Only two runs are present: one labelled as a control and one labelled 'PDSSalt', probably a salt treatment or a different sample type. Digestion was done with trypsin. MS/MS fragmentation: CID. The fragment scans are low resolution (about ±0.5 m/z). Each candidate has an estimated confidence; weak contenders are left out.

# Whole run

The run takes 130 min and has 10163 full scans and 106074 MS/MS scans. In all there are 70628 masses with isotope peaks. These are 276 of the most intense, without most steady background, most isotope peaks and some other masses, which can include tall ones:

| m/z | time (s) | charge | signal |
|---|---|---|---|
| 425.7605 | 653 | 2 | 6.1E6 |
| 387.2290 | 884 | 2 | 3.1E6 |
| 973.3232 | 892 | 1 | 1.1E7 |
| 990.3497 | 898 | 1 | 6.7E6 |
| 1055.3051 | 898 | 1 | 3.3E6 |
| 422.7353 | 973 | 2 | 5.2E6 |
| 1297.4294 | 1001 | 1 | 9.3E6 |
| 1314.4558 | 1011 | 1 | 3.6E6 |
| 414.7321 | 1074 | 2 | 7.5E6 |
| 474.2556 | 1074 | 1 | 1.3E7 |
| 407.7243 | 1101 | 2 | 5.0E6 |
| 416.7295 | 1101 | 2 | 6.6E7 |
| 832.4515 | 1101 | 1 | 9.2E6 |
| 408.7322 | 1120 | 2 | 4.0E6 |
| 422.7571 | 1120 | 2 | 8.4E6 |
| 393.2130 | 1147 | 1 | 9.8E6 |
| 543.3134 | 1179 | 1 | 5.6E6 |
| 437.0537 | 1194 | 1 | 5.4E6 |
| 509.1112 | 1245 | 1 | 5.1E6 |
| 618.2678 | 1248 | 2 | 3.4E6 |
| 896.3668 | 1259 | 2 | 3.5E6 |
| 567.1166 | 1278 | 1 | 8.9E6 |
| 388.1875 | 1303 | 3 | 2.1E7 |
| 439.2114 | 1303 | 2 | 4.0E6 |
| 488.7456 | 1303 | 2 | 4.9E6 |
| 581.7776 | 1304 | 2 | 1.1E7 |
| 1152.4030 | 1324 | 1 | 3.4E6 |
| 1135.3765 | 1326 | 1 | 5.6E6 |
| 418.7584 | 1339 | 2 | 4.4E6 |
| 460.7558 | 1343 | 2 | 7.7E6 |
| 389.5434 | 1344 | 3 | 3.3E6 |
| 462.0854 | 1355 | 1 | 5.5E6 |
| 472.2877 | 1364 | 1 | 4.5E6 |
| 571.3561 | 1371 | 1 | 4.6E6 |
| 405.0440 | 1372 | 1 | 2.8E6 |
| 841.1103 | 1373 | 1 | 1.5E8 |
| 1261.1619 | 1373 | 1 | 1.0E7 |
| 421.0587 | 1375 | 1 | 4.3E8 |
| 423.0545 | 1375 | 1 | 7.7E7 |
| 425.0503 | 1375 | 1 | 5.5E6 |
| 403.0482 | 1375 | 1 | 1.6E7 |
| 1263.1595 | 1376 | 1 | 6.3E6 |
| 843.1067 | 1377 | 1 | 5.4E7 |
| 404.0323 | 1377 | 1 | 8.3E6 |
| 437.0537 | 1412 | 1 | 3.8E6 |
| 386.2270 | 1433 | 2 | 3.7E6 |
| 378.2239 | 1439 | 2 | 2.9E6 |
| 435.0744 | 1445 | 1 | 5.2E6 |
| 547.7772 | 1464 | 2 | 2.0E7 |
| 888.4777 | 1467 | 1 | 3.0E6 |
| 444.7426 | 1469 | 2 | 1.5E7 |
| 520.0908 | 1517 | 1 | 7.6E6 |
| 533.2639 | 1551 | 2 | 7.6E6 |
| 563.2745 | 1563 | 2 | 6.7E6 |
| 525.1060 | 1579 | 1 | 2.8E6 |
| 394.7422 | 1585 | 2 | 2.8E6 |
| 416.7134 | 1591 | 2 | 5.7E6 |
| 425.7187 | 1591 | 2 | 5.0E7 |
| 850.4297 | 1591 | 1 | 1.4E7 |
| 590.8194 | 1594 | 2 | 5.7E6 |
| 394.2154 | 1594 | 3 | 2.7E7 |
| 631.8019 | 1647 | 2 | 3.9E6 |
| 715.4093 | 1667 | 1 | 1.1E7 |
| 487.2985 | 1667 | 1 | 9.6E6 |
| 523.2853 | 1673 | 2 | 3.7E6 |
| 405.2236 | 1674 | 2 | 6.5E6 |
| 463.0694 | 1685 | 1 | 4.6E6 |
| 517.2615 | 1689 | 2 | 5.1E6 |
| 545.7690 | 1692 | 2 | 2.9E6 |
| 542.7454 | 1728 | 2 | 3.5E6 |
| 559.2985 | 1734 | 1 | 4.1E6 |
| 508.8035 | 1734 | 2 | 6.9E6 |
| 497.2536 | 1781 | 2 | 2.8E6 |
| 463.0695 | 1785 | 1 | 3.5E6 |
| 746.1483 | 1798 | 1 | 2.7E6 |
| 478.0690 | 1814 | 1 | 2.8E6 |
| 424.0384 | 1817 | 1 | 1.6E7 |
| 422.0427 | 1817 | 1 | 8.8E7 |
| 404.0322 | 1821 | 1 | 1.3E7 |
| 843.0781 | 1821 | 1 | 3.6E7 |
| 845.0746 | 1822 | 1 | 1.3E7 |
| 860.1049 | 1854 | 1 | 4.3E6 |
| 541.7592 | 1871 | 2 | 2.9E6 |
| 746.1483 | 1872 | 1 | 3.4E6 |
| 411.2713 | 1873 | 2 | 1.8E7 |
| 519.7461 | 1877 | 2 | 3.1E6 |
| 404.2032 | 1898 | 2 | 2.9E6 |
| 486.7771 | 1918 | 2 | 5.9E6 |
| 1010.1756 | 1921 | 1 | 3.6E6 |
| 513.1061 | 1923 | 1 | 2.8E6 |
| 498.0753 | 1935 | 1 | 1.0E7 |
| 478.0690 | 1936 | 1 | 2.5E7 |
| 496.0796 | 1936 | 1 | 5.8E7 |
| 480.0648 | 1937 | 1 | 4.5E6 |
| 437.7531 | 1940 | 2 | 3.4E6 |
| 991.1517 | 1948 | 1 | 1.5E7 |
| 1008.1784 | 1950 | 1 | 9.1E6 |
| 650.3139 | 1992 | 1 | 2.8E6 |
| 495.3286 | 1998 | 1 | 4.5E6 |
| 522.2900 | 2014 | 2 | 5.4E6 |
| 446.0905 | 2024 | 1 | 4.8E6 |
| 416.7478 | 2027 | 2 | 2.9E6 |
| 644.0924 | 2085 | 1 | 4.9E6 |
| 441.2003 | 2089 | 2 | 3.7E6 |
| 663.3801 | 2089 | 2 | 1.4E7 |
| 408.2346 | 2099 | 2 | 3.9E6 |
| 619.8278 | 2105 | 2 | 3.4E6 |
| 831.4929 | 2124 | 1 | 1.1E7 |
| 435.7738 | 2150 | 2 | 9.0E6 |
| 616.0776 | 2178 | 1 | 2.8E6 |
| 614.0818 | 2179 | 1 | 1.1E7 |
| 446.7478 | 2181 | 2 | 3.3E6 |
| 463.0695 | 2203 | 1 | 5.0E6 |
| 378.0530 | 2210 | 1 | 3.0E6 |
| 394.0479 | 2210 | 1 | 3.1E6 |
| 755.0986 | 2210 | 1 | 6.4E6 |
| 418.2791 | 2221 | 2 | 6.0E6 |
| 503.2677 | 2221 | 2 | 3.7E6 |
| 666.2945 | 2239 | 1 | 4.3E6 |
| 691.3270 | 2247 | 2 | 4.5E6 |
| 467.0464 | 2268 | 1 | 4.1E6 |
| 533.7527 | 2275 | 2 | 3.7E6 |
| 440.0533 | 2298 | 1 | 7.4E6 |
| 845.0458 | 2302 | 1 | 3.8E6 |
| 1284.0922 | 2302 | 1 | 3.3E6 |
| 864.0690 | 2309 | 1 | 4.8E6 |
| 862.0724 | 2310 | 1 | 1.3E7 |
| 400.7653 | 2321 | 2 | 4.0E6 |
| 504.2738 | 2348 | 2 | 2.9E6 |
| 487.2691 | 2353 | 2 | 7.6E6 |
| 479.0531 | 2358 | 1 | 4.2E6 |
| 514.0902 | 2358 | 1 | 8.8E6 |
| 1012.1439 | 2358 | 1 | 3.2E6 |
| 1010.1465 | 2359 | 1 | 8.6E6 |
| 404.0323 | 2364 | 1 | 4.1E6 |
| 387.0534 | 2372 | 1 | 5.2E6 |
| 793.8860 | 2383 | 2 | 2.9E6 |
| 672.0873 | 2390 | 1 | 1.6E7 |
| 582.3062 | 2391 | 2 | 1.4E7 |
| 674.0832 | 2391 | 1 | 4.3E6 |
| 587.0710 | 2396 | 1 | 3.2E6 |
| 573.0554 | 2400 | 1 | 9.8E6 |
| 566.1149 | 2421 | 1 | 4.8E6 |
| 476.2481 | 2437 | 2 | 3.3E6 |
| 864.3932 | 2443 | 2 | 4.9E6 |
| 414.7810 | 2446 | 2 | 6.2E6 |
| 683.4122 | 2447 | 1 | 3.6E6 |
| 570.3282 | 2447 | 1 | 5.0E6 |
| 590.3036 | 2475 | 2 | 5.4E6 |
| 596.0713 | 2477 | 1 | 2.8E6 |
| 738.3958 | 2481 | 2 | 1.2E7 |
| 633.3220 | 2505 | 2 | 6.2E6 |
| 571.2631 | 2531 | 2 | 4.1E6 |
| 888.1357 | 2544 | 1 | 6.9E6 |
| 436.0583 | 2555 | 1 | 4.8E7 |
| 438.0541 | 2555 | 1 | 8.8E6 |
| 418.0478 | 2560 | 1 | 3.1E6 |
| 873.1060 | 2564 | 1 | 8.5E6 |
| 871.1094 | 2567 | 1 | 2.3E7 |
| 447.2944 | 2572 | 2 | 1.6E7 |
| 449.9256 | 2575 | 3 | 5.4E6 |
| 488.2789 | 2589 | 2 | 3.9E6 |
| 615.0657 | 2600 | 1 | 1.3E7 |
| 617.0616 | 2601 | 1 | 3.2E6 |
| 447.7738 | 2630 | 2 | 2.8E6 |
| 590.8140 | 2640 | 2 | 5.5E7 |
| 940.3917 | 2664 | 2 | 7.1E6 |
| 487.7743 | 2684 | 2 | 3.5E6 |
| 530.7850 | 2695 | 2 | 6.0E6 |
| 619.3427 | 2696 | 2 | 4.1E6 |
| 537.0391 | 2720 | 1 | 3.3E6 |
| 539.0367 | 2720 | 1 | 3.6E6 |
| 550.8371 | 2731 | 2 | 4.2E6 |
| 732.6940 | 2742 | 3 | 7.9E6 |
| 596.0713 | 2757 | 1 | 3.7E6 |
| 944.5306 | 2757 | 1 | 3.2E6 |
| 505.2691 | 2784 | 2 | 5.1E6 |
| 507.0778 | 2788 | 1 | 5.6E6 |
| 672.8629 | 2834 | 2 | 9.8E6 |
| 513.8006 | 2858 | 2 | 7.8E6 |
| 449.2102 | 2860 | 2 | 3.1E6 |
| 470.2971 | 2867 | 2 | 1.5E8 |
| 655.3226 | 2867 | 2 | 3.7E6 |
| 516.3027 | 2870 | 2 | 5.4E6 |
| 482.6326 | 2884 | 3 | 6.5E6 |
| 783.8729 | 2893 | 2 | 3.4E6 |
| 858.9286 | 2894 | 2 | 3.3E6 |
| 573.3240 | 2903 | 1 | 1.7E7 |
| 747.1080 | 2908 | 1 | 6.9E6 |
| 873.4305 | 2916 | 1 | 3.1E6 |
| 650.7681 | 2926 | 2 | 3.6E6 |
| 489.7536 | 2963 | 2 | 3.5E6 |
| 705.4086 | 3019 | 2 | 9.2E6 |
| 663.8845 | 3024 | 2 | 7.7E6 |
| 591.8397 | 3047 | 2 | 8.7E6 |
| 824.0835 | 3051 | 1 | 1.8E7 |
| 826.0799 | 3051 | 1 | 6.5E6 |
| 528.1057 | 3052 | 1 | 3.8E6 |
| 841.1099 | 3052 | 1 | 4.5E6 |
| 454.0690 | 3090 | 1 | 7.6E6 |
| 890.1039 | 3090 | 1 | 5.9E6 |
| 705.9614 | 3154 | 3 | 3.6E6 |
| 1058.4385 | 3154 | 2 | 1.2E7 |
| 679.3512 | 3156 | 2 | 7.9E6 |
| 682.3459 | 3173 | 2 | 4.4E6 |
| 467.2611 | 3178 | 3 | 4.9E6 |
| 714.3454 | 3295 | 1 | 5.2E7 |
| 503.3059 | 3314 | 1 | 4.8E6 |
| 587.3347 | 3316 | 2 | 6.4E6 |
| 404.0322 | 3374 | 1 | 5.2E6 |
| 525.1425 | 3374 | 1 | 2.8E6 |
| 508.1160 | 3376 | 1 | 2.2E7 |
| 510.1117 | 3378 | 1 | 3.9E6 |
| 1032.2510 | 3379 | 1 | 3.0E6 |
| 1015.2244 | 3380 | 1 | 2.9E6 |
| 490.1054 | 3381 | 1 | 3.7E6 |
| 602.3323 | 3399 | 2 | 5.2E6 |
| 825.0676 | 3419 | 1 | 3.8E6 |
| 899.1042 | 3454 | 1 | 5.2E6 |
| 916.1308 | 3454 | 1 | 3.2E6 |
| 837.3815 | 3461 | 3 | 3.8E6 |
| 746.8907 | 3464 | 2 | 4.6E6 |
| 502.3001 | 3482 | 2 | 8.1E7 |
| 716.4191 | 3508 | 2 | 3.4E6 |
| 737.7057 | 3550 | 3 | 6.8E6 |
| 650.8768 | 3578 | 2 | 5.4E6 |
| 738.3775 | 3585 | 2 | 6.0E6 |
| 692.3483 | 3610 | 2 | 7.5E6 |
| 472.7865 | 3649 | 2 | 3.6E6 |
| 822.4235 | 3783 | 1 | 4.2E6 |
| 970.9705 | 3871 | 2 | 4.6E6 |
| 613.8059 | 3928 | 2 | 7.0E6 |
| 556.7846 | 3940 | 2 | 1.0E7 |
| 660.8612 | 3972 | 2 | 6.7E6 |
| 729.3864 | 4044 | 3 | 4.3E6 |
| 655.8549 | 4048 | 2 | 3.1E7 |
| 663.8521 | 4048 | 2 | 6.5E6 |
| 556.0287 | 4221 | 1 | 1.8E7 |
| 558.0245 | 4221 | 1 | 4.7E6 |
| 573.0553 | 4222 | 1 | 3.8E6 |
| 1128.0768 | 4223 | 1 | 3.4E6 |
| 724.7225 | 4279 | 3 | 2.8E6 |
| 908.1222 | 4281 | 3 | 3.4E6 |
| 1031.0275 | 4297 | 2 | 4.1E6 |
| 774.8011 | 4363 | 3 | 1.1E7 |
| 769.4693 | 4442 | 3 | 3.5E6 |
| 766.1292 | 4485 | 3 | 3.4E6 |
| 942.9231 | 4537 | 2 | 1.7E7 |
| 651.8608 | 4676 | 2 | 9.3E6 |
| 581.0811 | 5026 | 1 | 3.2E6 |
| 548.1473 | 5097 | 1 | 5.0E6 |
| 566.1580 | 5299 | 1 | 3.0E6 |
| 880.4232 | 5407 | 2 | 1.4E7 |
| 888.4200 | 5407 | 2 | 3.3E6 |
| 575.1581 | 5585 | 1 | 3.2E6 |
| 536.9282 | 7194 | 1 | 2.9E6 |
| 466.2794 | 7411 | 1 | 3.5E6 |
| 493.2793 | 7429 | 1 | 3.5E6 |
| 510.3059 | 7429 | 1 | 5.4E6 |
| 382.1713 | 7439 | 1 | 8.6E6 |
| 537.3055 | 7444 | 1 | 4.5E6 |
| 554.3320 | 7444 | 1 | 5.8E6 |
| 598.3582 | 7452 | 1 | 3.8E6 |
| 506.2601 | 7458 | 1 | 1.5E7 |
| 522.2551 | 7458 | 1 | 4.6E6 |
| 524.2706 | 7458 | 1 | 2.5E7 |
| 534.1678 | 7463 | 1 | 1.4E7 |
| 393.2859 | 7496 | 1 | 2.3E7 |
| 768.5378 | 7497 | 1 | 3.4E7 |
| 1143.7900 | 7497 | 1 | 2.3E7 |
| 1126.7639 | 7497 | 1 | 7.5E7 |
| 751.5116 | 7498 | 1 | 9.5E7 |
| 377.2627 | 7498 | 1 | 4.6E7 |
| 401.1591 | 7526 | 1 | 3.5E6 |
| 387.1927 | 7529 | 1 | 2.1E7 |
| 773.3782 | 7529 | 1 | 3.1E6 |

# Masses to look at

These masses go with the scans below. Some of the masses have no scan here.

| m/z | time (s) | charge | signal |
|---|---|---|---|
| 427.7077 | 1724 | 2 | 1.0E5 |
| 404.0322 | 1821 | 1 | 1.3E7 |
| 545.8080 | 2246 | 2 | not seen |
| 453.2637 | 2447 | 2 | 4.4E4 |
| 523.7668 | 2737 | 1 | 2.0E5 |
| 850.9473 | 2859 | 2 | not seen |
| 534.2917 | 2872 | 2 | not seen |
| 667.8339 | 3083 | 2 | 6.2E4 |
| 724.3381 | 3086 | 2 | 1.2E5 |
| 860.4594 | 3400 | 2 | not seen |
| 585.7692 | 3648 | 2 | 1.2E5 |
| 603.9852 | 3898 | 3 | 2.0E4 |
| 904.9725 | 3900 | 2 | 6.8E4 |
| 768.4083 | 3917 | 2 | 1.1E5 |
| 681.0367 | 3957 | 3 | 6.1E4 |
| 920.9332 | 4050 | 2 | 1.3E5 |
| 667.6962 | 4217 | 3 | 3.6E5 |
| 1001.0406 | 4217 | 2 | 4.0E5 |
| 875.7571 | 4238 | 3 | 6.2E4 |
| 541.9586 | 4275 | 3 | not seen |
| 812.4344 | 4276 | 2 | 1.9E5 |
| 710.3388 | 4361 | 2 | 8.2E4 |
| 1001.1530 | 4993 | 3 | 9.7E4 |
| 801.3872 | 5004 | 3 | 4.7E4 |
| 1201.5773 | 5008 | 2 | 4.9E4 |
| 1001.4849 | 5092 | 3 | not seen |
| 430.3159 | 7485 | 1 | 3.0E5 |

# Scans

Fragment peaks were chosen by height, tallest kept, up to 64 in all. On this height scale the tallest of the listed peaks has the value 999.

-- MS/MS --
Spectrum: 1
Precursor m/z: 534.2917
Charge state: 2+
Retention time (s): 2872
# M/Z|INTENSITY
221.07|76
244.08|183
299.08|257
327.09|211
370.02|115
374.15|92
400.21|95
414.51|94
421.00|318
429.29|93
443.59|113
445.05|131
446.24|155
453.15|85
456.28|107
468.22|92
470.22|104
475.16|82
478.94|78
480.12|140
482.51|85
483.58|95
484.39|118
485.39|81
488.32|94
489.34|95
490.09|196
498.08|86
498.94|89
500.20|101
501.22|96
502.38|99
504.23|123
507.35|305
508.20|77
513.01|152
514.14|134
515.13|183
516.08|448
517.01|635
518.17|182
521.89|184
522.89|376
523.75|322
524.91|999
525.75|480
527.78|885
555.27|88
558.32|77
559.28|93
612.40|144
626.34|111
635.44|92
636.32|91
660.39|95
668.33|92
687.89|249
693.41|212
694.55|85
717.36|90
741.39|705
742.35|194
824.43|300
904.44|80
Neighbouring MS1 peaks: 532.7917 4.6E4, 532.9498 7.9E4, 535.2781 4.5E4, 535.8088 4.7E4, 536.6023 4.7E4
Top candidate: YYEVLGVPK (99%)
Peak identities: 244.08 (y2) | 400.21 (y4) | 612.40 (y6) | 741.39 (y7) | 904.44 (y8) | 327.09 (b2) | 555.27 (b4) | 668.33 (b5) | 824.43 (b7) | 299.08 (a2) | 524.91 (p-H2O^2) | 742.35 (y7 13C)

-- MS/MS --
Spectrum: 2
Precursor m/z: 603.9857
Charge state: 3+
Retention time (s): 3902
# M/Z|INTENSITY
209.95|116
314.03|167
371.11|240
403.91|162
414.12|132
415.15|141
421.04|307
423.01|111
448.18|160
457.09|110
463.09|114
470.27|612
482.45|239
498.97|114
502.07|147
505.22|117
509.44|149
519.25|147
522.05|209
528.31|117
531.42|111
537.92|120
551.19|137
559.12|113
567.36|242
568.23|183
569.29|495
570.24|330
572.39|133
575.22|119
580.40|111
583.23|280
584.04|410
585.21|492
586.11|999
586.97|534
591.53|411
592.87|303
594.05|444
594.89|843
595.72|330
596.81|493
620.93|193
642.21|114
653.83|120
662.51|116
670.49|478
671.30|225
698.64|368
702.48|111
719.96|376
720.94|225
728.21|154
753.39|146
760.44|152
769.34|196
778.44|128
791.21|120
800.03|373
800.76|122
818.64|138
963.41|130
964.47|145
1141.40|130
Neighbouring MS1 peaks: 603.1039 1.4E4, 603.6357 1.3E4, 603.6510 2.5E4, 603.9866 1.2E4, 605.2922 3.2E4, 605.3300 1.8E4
Top candidate: TAAGIPDDLDGDVVVVPR at M+1 (90%)
Peak identities: 371.11 (y3) | 470.27 (y4) | 569.29 (y5) | 698.64 (y13^2) | 414.12 (b5) | 1141.40 (b12) | 620.93 (b13^2) | 670.49 (b14^2) | 719.96 (b15^2) | 769.34 (b16^2) | 760.44 (b16-H2O^2)

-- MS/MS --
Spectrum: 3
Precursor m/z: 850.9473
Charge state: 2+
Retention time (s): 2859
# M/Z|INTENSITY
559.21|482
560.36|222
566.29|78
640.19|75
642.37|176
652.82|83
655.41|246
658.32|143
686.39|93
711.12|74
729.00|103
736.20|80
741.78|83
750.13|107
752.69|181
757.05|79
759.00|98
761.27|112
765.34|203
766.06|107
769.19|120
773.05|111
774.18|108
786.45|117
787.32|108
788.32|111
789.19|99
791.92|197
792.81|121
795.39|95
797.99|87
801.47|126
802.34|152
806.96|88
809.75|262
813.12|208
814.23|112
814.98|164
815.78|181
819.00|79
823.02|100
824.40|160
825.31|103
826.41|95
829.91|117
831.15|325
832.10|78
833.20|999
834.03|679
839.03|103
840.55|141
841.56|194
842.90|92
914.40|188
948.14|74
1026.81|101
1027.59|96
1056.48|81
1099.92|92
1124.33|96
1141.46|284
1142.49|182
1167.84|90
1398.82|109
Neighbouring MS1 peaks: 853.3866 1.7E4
Top candidate: AVQGQDTTIQVPDVTK at M+1 (80%); or anything else (20%)
Peak identities: 559.21 (y5) | 658.32 (y6) | 786.45 (y7) | 765.34 (y14^2) | 814.98 (y15^2) | 801.47 (b8) | 914.40 (b9) | 1141.46 (b11) | 640.19 (y6-H2O) | 841.56 (p-H2O^2) | 560.36 (y5 13C) | 1142.49 (b11 13C)

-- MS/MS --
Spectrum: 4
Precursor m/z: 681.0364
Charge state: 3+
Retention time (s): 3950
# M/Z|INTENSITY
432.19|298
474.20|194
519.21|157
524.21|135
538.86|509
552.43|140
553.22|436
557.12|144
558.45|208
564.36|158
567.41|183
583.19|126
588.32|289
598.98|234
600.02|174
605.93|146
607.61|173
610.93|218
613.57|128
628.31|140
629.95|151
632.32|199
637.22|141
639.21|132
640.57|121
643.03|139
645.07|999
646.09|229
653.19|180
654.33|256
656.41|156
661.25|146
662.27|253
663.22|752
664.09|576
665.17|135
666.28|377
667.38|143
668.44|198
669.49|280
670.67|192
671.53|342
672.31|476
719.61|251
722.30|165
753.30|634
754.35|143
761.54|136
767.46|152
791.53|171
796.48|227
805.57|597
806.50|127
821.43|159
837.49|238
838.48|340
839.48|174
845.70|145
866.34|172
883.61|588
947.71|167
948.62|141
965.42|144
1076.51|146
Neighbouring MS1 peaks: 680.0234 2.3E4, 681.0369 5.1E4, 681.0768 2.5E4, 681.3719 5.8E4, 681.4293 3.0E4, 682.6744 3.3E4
Top candidate: HLVASDVVSGPLISFSGVEK (99%)
Peak identities: 432.19 (y4) | 519.21 (y5) | 666.28 (y6) | 753.30 (y7) | 866.34 (y8) | 1076.51 (y10) | 538.86 (y10^2) | 567.41 (y11^2) | 610.93 (y12^2) | 767.46 (y15^2) | 722.30 (b7) | 821.43 (b8) | 965.42 (b10) | 588.32 (b12^2) | 645.07 (b13^2) | 805.57 (b16^2) | 883.61 (b18^2) | 667.38 (y6 13C) | 754.35 (y7 13C)

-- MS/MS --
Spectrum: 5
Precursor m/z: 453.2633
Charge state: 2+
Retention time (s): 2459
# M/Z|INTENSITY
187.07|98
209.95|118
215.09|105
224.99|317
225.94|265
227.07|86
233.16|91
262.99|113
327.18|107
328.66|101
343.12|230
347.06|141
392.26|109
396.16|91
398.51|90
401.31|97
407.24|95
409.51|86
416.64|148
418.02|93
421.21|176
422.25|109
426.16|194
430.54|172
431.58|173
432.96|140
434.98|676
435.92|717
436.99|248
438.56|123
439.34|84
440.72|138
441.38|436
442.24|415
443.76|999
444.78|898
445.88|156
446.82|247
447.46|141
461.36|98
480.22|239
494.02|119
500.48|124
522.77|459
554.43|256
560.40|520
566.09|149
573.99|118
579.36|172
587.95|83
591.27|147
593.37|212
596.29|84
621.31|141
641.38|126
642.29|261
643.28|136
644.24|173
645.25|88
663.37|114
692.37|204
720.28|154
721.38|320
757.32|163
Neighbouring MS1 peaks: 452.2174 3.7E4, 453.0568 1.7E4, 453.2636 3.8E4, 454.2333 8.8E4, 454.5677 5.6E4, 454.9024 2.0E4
Top candidate: ALAAVSAFR (90%)
Peak identities: 480.22 (y4) | 579.36 (y5) | 721.38 (y7) | 327.18 (b4) | 426.16 (b5) | 443.76 (p-H2O^2)

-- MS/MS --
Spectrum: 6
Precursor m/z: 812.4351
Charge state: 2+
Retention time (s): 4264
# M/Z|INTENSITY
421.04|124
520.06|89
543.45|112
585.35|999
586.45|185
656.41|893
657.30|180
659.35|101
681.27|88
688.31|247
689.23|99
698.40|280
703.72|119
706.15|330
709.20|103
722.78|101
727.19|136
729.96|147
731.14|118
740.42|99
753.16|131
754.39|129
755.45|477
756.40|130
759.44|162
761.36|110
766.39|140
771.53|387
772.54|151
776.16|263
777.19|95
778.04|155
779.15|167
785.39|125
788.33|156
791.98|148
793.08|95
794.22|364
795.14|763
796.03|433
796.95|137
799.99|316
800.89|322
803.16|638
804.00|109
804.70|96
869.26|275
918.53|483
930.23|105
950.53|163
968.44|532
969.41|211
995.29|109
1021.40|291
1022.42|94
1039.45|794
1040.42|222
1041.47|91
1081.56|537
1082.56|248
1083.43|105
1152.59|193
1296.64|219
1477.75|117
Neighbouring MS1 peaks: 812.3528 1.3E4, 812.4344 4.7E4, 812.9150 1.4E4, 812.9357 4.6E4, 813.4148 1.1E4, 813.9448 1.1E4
Top candidate: DLVGSAYYVAPEVLK (98%)
Peak identities: 585.35 (y5) | 656.41 (y6) | 755.45 (y7) | 918.53 (y8) | 1081.56 (y9) | 1152.59 (y10) | 1296.64 (y12) | 698.40 (y13^2) | 869.26 (b8) | 968.44 (b9) | 1039.45 (b10) | 1477.75 (b14) | 688.31 (b7-H2O) | 950.53 (b9-H2O) | 1021.40 (b10-H2O) | 803.16 (p-H2O^2) | 586.45 (y5 13C) | 657.30 (y6 13C) | 689.23 (b7-H2O 13C) | 756.40 (y7 13C) | 969.41 (b9 13C) | 1022.42 (b10-H2O 13C) | 1040.42 (b10 13C) | 1082.56 (y9 13C)

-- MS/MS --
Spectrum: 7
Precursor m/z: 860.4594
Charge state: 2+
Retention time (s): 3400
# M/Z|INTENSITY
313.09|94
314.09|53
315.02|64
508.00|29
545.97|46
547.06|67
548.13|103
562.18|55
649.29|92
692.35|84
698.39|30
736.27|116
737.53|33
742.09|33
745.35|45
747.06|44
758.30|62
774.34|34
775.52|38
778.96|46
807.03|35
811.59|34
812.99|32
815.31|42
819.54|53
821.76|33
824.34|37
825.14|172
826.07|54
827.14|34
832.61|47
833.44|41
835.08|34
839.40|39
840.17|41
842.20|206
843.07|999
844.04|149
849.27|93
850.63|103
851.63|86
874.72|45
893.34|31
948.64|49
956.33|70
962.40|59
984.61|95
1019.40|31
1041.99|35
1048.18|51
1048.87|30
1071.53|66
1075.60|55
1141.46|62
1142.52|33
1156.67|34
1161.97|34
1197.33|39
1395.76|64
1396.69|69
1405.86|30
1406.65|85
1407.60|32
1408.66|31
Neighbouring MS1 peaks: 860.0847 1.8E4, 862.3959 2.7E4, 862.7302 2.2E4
Top candidate: GGSTAVTAILISSNDSVK (90%)
Peak identities: 562.18 (y5) | 649.29 (y6) | 736.27 (y7) | 849.27 (y8) | 962.40 (y9) | 1075.60 (y10) | 758.30 (b9) | 984.61 (b11) | 1071.53 (b12)

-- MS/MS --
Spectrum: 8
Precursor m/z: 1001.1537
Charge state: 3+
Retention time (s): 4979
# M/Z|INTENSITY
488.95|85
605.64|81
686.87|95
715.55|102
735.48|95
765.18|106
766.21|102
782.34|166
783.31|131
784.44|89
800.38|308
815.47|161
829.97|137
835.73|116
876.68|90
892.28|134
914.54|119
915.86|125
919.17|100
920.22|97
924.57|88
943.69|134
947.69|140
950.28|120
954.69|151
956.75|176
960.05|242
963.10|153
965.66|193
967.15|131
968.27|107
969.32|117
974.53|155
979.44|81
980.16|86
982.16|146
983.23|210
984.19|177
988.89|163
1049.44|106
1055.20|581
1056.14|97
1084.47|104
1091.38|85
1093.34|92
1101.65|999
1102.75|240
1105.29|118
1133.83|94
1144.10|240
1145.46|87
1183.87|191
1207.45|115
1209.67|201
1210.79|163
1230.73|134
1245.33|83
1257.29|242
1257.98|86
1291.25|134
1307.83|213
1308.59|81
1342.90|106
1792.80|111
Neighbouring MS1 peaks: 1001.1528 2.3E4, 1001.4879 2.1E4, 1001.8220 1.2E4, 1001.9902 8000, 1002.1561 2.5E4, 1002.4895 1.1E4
Top candidate: IDATANDVPGEFDVQGYPTLYFVTPSGK (90%)
Peak identities: 735.48 (y7) | 1209.67 (y11) | 686.87 (y12^2) | 715.55 (y13^2) | 960.05 (y17^2) | 1101.65 (y20^2) | 800.38 (b8) | 1230.73 (b12) | 815.47 (b16^2) | 1792.80 (b17) | 1207.45 (b22^2) | 1307.83 (b24^2) | 782.34 (b8-H2O) | 1210.79 (y11 13C)

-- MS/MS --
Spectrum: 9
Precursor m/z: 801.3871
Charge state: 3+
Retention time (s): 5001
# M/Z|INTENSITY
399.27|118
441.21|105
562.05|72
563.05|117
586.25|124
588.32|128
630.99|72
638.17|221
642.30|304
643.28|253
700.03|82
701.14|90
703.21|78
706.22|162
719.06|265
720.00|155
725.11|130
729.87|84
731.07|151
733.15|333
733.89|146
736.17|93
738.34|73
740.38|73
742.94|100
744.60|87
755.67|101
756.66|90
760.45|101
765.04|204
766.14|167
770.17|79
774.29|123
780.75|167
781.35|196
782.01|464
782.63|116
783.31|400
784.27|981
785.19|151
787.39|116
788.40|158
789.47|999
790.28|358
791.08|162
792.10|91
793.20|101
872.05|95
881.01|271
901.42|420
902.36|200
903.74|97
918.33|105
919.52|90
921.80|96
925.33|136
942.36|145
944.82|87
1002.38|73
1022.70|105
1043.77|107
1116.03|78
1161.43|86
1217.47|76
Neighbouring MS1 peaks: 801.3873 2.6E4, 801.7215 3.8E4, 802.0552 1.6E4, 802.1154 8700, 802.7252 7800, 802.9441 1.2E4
Top candidate: GNPMWNELPVSASTLYPWDPK (90%)
Peak identities: 642.30 (y5) | 918.33 (y7) | 731.07 (y13^2) | 1116.03 (y19^2) | 586.25 (b5) | 942.36 (b8) | 742.94 (b14^2) | 881.01 (b16^2) | 1022.70 (b18^2) | 788.40 (y6-NH3) | 901.42 (y7-NH3) | 925.33 (b8-NH3) | 872.05 (b16-H2O^2) | 787.39 (y14^2 or y6-H2O) | 902.36 (y7-NH3 13C)

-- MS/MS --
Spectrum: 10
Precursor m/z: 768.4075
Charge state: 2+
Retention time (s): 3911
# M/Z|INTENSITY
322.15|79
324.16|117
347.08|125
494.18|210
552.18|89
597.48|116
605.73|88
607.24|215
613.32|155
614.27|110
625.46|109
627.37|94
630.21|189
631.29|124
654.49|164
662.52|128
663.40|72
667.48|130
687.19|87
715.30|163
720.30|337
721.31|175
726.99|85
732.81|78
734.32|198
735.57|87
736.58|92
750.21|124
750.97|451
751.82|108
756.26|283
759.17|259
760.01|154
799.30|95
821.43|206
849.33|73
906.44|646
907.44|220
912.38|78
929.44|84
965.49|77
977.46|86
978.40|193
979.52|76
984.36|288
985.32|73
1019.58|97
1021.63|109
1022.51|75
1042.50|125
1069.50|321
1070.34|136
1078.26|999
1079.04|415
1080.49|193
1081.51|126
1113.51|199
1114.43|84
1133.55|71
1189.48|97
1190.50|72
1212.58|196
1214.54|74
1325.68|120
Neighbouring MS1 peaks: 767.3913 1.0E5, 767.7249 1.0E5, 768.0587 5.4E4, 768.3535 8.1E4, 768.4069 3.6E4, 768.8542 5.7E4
Top candidate: PIIVEYSPVTDFR (99%)
Peak identities: 322.15 (y2) | 734.32 (y6) | 821.43 (y7) | 984.36 (y8) | 1113.51 (y9) | 1212.58 (y10) | 1325.68 (y11) | 720.30 (y12^2) | 324.16 (b3) | 552.18 (b5) | 715.30 (b6) | 1214.54 (b11) | 985.32 (y8 13C) | 1114.43 (y9 13C)

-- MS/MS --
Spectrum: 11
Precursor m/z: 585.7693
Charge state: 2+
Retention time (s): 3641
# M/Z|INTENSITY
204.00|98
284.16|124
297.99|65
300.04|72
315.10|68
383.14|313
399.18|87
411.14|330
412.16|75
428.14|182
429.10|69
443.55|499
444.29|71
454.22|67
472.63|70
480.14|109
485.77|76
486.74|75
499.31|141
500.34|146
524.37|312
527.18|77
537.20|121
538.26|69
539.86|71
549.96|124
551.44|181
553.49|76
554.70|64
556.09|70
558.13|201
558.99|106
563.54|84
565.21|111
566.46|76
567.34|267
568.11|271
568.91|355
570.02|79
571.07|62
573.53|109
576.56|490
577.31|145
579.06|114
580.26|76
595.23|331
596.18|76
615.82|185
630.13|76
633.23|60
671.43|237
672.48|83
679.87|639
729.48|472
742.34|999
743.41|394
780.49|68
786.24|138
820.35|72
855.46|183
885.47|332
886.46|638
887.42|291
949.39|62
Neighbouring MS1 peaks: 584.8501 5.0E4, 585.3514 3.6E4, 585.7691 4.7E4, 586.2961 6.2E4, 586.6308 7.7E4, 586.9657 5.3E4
Top candidate: EADIFDFEGK (99%)
Peak identities: 204.00 (y2) | 480.14 (y4) | 595.23 (y5) | 742.34 (y6) | 855.46 (y7) | 428.14 (y7^2) | 485.77 (y8^2) | 315.10 (y3-H2O) | 411.14 (b4-H2O) | 558.13 (b5-H2O) | 820.35 (b7-H2O) | 949.39 (b8-H2O) | 576.56 (p-H2O^2) | 412.16 (b4-H2O 13C) | 596.18 (y5 13C) | 743.41 (y6 13C)

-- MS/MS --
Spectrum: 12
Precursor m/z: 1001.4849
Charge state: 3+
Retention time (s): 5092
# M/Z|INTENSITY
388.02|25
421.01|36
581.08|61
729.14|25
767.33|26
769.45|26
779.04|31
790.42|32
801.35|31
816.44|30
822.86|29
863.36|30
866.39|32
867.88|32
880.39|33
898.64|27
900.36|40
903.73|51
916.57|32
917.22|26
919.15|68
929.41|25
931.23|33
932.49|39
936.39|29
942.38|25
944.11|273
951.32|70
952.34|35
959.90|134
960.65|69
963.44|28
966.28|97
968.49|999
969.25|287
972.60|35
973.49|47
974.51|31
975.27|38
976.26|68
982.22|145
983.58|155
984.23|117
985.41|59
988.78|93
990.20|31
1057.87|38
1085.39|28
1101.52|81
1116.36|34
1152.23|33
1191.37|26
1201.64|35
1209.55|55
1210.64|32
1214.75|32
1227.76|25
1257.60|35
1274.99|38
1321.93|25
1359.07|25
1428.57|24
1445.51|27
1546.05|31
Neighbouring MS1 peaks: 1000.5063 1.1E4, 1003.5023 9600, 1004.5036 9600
Top candidate: IDATAN[Deamidated]DVPGEFDVQGYPTLYFVTPSGK (35%); or anything else (65%)
Peak identities: 1209.55 (y11) | 959.90 (y17^2) | 1101.52 (y20^2) | 801.35 (b8) | 1210.64 (y11 13C)

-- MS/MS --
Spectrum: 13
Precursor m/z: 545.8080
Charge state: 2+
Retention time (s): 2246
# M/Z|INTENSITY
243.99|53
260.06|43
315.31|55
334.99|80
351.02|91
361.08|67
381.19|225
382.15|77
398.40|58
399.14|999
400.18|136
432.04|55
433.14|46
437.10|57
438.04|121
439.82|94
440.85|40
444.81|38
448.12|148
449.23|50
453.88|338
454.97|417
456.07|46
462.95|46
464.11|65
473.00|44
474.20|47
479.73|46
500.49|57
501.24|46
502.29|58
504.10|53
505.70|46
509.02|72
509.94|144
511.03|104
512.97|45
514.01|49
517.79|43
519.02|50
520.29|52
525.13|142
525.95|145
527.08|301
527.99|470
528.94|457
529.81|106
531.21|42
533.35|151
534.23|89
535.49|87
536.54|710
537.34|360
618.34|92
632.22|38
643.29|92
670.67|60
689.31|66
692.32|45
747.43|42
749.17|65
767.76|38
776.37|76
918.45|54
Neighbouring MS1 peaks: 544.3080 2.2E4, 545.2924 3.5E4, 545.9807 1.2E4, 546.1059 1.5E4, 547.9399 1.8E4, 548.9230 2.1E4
Top candidate: ATAASAVASLTK (99%)
Peak identities: 361.08 (y3) | 448.12 (y4) | 618.34 (y6) | 689.31 (y7) | 776.37 (y8) | 918.45 (y10) | 243.99 (b3) | 315.31 (b4) | 643.29 (b8) | 502.29 (y5-NH3) | 536.54 (p-H2O^2) | 449.23 (y4 13C)

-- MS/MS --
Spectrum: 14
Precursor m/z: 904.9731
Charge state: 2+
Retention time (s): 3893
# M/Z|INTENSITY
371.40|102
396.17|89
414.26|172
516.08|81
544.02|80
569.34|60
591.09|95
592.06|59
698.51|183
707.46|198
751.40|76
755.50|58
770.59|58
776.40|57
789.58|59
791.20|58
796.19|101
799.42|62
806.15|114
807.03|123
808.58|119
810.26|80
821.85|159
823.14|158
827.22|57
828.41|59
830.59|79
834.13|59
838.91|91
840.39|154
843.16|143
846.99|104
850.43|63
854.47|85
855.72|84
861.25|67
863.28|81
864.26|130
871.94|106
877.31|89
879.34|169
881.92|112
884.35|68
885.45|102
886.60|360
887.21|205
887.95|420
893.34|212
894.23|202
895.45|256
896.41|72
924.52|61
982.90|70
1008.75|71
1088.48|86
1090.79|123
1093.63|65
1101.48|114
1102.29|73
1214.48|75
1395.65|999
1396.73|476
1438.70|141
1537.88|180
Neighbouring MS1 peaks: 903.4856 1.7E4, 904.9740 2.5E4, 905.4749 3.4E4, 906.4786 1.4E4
Top candidate: TAAGIPDDLDGDVVVVPR (90%)
Peak identities: 371.40 (y3) | 569.34 (y5) | 840.39 (y8) | 1395.65 (y13) | 698.51 (y13^2) | 414.26 (b5) | 854.47 (b9) | 1438.70 (b15) | 1537.88 (b16) | 396.17 (b5-H2O) | 1396.73 (y13 13C)

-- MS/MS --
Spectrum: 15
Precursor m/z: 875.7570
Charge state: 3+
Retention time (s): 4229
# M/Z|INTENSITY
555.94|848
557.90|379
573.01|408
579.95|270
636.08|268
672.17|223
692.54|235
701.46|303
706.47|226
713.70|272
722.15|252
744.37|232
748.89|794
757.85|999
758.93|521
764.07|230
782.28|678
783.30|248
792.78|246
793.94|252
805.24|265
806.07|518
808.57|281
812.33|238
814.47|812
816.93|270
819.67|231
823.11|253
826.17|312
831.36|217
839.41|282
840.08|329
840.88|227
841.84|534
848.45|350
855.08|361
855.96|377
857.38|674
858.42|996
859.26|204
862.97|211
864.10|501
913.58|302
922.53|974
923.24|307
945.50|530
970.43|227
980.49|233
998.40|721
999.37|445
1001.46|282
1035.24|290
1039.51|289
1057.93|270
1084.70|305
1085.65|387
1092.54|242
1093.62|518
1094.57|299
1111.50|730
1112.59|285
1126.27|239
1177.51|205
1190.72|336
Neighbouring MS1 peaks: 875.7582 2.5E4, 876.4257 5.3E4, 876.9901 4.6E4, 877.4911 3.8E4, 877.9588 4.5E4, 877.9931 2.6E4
Top candidate: SDLSHGANFAITGATALDTPYFEAR (90%)
Peak identities: 998.40 (y8) | 1111.50 (y9) | 706.47 (y13^2) | 808.57 (y23^3) | 672.17 (b14^2) | 722.15 (b15^2) | 757.85 (b16^2) | 814.47 (b17^2) | 1126.27 (b22^2) | 1190.72 (b23^2) | 980.49 (y8-H2O) | 862.97 (b18-H2O^2) | 782.28 (y6 or b8) | 922.53 (y17^2 or b19^2) | 999.37 (y8 13C) | 1112.59 (y9 13C)

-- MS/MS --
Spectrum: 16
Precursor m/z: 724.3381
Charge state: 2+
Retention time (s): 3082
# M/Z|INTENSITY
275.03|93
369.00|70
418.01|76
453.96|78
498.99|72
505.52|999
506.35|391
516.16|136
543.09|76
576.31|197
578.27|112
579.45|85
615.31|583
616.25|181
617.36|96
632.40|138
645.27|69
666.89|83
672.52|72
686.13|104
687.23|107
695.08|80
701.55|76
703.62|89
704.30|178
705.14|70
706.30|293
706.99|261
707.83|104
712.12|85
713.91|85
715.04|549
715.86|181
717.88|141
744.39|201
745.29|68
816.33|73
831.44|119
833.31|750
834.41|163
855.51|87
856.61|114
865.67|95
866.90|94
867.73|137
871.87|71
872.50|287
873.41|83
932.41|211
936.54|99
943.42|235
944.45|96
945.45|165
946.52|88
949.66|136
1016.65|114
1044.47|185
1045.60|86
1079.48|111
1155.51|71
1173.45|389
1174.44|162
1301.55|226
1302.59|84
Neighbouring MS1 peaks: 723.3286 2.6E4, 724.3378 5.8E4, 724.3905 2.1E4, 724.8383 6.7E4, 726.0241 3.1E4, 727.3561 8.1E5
Top candidate: EAPAFVEQATEQQ (99%)
Peak identities: 275.03 (y2) | 576.31 (y5) | 704.30 (y6) | 833.31 (y7) | 932.41 (y8) | 1079.48 (y9) | 516.16 (b5) | 615.31 (b6) | 744.39 (b7) | 872.50 (b8) | 943.42 (b9) | 1044.47 (b10) | 1173.45 (b11) | 1301.55 (b12) | 687.23 (y6-NH3) | 816.33 (y7-NH3) | 1155.51 (b11-H2O) | 715.04 (p-H2O^2) | 616.25 (b6 13C) | 705.14 (y6 13C) | 745.29 (b7 13C) | 834.41 (y7 13C) | 873.41 (b8 13C) | 944.45 (b9 13C) | 1045.60 (b10 13C) | 1174.44 (b11 13C) | 1302.59 (b12 13C)

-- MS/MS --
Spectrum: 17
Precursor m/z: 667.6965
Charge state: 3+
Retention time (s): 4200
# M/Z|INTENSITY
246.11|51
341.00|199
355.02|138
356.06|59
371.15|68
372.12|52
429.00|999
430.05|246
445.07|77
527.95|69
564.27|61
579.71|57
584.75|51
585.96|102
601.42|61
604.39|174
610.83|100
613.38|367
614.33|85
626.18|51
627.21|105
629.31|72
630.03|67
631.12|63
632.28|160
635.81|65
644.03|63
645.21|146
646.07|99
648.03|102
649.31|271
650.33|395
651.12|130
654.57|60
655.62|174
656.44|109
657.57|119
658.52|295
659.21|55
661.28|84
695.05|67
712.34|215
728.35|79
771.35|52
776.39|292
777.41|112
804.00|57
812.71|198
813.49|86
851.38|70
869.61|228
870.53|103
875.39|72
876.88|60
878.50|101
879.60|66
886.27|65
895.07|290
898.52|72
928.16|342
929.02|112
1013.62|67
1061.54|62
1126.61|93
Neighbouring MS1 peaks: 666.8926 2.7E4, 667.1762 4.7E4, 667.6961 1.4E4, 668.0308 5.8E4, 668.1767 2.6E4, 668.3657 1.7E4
Top candidate: LVSPSEVSVDLVDGGSTIVK (99%)
Peak identities: 246.11 (y2) | 604.39 (y6) | 661.28 (y7) | 776.39 (y8) | 875.39 (y9) | 645.21 (y13^2) | 695.05 (y14^2) | 851.38 (y17^2) | 895.07 (y18^2) | 712.34 (b7) | 898.52 (b9) | 1013.62 (b10) | 1126.61 (b11) | 878.50 (b18^2) | 928.16 (b19^2) | 869.61 (b18-H2O^2) | 613.38 (b6 or b12^2) | 777.41 (y8 13C)

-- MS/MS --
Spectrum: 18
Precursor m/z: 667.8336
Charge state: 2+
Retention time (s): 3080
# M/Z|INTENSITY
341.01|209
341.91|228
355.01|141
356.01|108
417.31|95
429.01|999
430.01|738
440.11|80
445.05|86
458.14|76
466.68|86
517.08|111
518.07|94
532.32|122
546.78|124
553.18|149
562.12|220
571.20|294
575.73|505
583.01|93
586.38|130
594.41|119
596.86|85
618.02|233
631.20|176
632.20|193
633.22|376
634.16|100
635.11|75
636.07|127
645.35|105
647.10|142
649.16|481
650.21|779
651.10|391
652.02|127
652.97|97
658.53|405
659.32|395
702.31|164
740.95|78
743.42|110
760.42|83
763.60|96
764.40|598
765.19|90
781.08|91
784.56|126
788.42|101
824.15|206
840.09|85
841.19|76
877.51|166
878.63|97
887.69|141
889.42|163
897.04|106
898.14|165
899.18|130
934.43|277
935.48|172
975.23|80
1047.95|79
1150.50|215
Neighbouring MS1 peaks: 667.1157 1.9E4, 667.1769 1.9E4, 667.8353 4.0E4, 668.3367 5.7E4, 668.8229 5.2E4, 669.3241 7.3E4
Top candidate: AISEGIMTDELR (99%)
Peak identities: 417.31 (y3) | 532.32 (y4) | 633.22 (y5) | 764.40 (y6) | 877.51 (y7) | 934.43 (y8) | 1150.50 (y10) | 575.73 (y10^2) | 458.14 (b5) | 571.20 (b6) | 702.31 (b7) | 440.11 (b5-H2O) | 553.18 (b6-H2O) | 658.53 (p-H2O^2) | 634.16 (y5 13C) | 878.63 (y7 13C) | 935.48 (y8 13C)

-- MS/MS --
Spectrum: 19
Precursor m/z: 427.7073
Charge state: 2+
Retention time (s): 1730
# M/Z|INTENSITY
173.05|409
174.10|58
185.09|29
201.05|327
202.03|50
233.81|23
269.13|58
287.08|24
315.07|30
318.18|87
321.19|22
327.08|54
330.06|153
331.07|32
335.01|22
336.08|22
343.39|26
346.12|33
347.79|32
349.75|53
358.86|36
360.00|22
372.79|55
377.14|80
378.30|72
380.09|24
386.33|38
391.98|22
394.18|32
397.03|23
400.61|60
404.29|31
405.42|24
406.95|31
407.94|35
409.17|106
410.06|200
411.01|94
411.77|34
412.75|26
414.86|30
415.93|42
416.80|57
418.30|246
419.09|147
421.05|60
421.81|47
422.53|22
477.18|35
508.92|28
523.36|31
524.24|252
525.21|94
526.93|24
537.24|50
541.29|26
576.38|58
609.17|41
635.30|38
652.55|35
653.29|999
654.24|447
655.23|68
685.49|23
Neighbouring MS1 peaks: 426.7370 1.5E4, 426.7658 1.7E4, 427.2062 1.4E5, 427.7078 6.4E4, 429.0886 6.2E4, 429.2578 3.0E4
Top candidate: SIEFSDR at M+1 (75%); or anything else (25%)
Peak identities: 377.14 (y3) | 524.24 (y4) | 653.29 (y5) | 201.05 (b2) | 330.06 (b3) | 477.18 (b4) | 318.18 (y5-H2O^2) | 173.05 (a2) | 418.30 (p-H2O^2) | 525.21 (y4 13C) | 654.24 (y5 13C)

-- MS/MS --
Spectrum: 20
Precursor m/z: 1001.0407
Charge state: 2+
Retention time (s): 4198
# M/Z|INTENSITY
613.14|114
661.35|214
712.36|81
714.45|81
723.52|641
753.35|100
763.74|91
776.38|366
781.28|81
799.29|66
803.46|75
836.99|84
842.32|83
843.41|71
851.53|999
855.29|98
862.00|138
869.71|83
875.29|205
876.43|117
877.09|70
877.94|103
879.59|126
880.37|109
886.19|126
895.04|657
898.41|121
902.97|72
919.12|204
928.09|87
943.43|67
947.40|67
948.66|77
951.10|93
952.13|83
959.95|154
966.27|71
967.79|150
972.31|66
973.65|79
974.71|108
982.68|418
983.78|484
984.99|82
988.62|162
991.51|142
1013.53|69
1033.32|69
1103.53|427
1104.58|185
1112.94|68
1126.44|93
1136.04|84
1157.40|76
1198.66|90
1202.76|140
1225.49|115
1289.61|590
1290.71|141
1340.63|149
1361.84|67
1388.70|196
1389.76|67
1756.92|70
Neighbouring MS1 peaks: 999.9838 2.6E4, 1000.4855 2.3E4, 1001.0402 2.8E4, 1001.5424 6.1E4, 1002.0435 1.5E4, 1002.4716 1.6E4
Same neutral mass as scan 17, in a different charge state and at about the same time. The peaks in common include that scan's b9, b10, b11, y7, y8, y9, y17^2 and y18^2.
Top candidate: LVSPSEVSVDLVDGGSTIVK (99%)
Peak identities: 661.35 (y7) | 776.38 (y8) | 875.29 (y9) | 988.62 (y10) | 1103.53 (y11) | 1289.61 (y13) | 1388.70 (y14) | 851.53 (y17^2) | 895.04 (y18^2) | 613.14 (b6) | 712.36 (b7) | 799.29 (b8) | 898.41 (b9) | 1013.53 (b10) | 1126.44 (b11) | 1225.49 (b12) | 1340.63 (b13) | 781.28 (b8-H2O) | 876.43 (y9 13C) | 1104.58 (y11 13C) | 1290.71 (y13 13C) | 1389.76 (y14 13C)

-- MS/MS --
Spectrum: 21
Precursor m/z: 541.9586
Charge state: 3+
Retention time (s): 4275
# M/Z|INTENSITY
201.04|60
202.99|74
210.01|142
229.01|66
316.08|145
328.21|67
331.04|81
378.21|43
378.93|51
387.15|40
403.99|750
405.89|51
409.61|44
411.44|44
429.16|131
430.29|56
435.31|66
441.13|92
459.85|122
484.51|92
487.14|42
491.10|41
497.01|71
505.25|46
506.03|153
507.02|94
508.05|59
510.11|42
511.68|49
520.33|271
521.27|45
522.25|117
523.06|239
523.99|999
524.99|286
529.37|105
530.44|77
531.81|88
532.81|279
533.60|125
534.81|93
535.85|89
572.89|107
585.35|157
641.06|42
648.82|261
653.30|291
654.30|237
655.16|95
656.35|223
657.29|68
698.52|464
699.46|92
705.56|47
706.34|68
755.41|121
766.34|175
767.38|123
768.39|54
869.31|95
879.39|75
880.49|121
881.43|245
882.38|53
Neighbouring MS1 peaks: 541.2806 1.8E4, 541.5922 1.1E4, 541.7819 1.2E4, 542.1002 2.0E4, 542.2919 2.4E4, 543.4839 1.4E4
Same neutral mass as scan 6, at another charge and at about the same time. Shared peaks include scan 6's b8, y5, y6, y7 and y13^2.
Top candidate: DLVGSAYYVAPEVLK (90%)
Peak identities: 585.35 (y5) | 656.35 (y6) | 755.41 (y7) | 378.21 (y7^2) | 459.85 (y8^2) | 648.82 (y12^2) | 698.52 (y13^2) | 229.01 (b2) | 328.21 (b3) | 706.34 (b7) | 869.31 (b8) | 435.31 (b8^2) | 520.33 (b10^2) | 201.04 (a2) | 657.29 (y6 13C)

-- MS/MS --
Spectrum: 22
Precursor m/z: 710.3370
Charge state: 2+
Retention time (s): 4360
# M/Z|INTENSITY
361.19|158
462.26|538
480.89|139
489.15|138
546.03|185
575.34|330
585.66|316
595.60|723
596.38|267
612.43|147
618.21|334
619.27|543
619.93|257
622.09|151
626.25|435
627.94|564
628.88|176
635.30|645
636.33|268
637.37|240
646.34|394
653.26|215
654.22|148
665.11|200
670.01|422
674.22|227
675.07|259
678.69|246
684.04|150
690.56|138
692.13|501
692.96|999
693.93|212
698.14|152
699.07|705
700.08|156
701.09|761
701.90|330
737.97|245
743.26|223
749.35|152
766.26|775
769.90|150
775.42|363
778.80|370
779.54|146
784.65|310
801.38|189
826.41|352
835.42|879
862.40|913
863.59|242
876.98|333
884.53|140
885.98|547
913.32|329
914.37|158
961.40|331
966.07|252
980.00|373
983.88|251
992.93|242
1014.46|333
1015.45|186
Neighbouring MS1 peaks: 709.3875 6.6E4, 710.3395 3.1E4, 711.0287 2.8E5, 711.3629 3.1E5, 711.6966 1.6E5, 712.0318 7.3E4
Top candidate: EYLTFFC[Carbamidomethyl]LGNR (99%)
Peak identities: 619.27 (y5) | 766.26 (y6) | 913.32 (y7) | 1014.46 (y8) | 801.38 (b6) | 961.40 (b7) | 749.35 (y6-NH3) | 489.15 (b4-H2O) | 701.09 (p-H2O^2) | 914.37 (y7 13C) | 1015.45 (y8 13C)

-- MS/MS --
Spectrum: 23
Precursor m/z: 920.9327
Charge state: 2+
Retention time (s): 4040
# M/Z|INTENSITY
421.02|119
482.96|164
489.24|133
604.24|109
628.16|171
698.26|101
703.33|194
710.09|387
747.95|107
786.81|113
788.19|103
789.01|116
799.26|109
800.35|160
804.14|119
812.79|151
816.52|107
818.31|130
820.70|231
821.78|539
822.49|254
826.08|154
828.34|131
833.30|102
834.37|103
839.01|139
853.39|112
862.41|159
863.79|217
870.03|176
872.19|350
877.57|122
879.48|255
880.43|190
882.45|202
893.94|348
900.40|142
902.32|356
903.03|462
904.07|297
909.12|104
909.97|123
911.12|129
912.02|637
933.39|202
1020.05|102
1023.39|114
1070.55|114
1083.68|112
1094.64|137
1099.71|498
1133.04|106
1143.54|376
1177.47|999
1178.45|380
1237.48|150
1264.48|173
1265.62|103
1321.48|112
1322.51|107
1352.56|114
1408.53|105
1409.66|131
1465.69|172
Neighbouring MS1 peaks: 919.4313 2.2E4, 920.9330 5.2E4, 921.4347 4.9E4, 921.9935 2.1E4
Top candidate: VVFSSGSPFDDVDLGDGK (99%)
Peak identities: 489.24 (y5) | 604.24 (y6) | 703.33 (y7) | 818.31 (y8) | 933.39 (y9) | 1177.47 (y11) | 1264.48 (y12) | 1321.48 (y13) | 1408.53 (y14) | 821.78 (y16^2) | 1023.39 (b10) | 1237.48 (b12) | 1352.56 (b13) | 1465.69 (b14) | 800.35 (y8-H2O) | 912.02 (p-H2O^2) | 1178.45 (y11 13C) | 1265.62 (y12 13C) | 1322.51 (y13 13C)

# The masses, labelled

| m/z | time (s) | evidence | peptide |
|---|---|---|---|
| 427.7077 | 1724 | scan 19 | SIEFSDR at M+1 (uncertain) |
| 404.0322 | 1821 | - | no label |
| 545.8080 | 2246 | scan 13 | ATAASAVASLTK |
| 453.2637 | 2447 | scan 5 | ALAAVSAFR |
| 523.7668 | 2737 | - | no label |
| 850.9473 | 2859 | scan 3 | AVQGQDTTIQVPDVTK at M+1 (uncertain) |
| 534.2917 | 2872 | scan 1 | YYEVLGVPK |
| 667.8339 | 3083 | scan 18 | AISEGIMTDELR |
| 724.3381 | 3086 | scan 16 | EAPAFVEQATEQQ |
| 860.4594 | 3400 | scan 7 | GGSTAVTAILISSNDSVK |
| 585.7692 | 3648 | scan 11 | EADIFDFEGK |
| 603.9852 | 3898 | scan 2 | TAAGIPDDLDGDVVVVPR at M+1 |
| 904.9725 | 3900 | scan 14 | TAAGIPDDLDGDVVVVPR |
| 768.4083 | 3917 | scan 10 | PIIVEYSPVTDFR |
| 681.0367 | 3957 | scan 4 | HLVASDVVSGPLISFSGVEK |
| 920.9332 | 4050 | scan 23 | VVFSSGSPFDDVDLGDGK |
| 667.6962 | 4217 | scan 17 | LVSPSEVSVDLVDGGSTIVK |
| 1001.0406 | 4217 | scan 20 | LVSPSEVSVDLVDGGSTIVK |
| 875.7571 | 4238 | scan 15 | SDLSHGANFAITGATALDTPYFEAR |
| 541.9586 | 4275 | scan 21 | DLVGSAYYVAPEVLK |
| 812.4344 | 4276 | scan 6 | DLVGSAYYVAPEVLK |
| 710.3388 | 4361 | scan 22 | EYLTFFC[Carbamidomethyl]LGNR |
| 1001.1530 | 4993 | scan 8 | IDATANDVPGEFDVQGYPTLYFVTPSGK |
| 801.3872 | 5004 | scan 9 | GNPMWNELPVSASTLYPWDPK |
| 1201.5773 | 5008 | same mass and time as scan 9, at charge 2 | GNPMWNELPVSASTLYPWDPK |
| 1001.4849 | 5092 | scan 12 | IDATAN[Deamidated]DVPGEFDVQGYPTLYFVTPSGK (only a guess) |
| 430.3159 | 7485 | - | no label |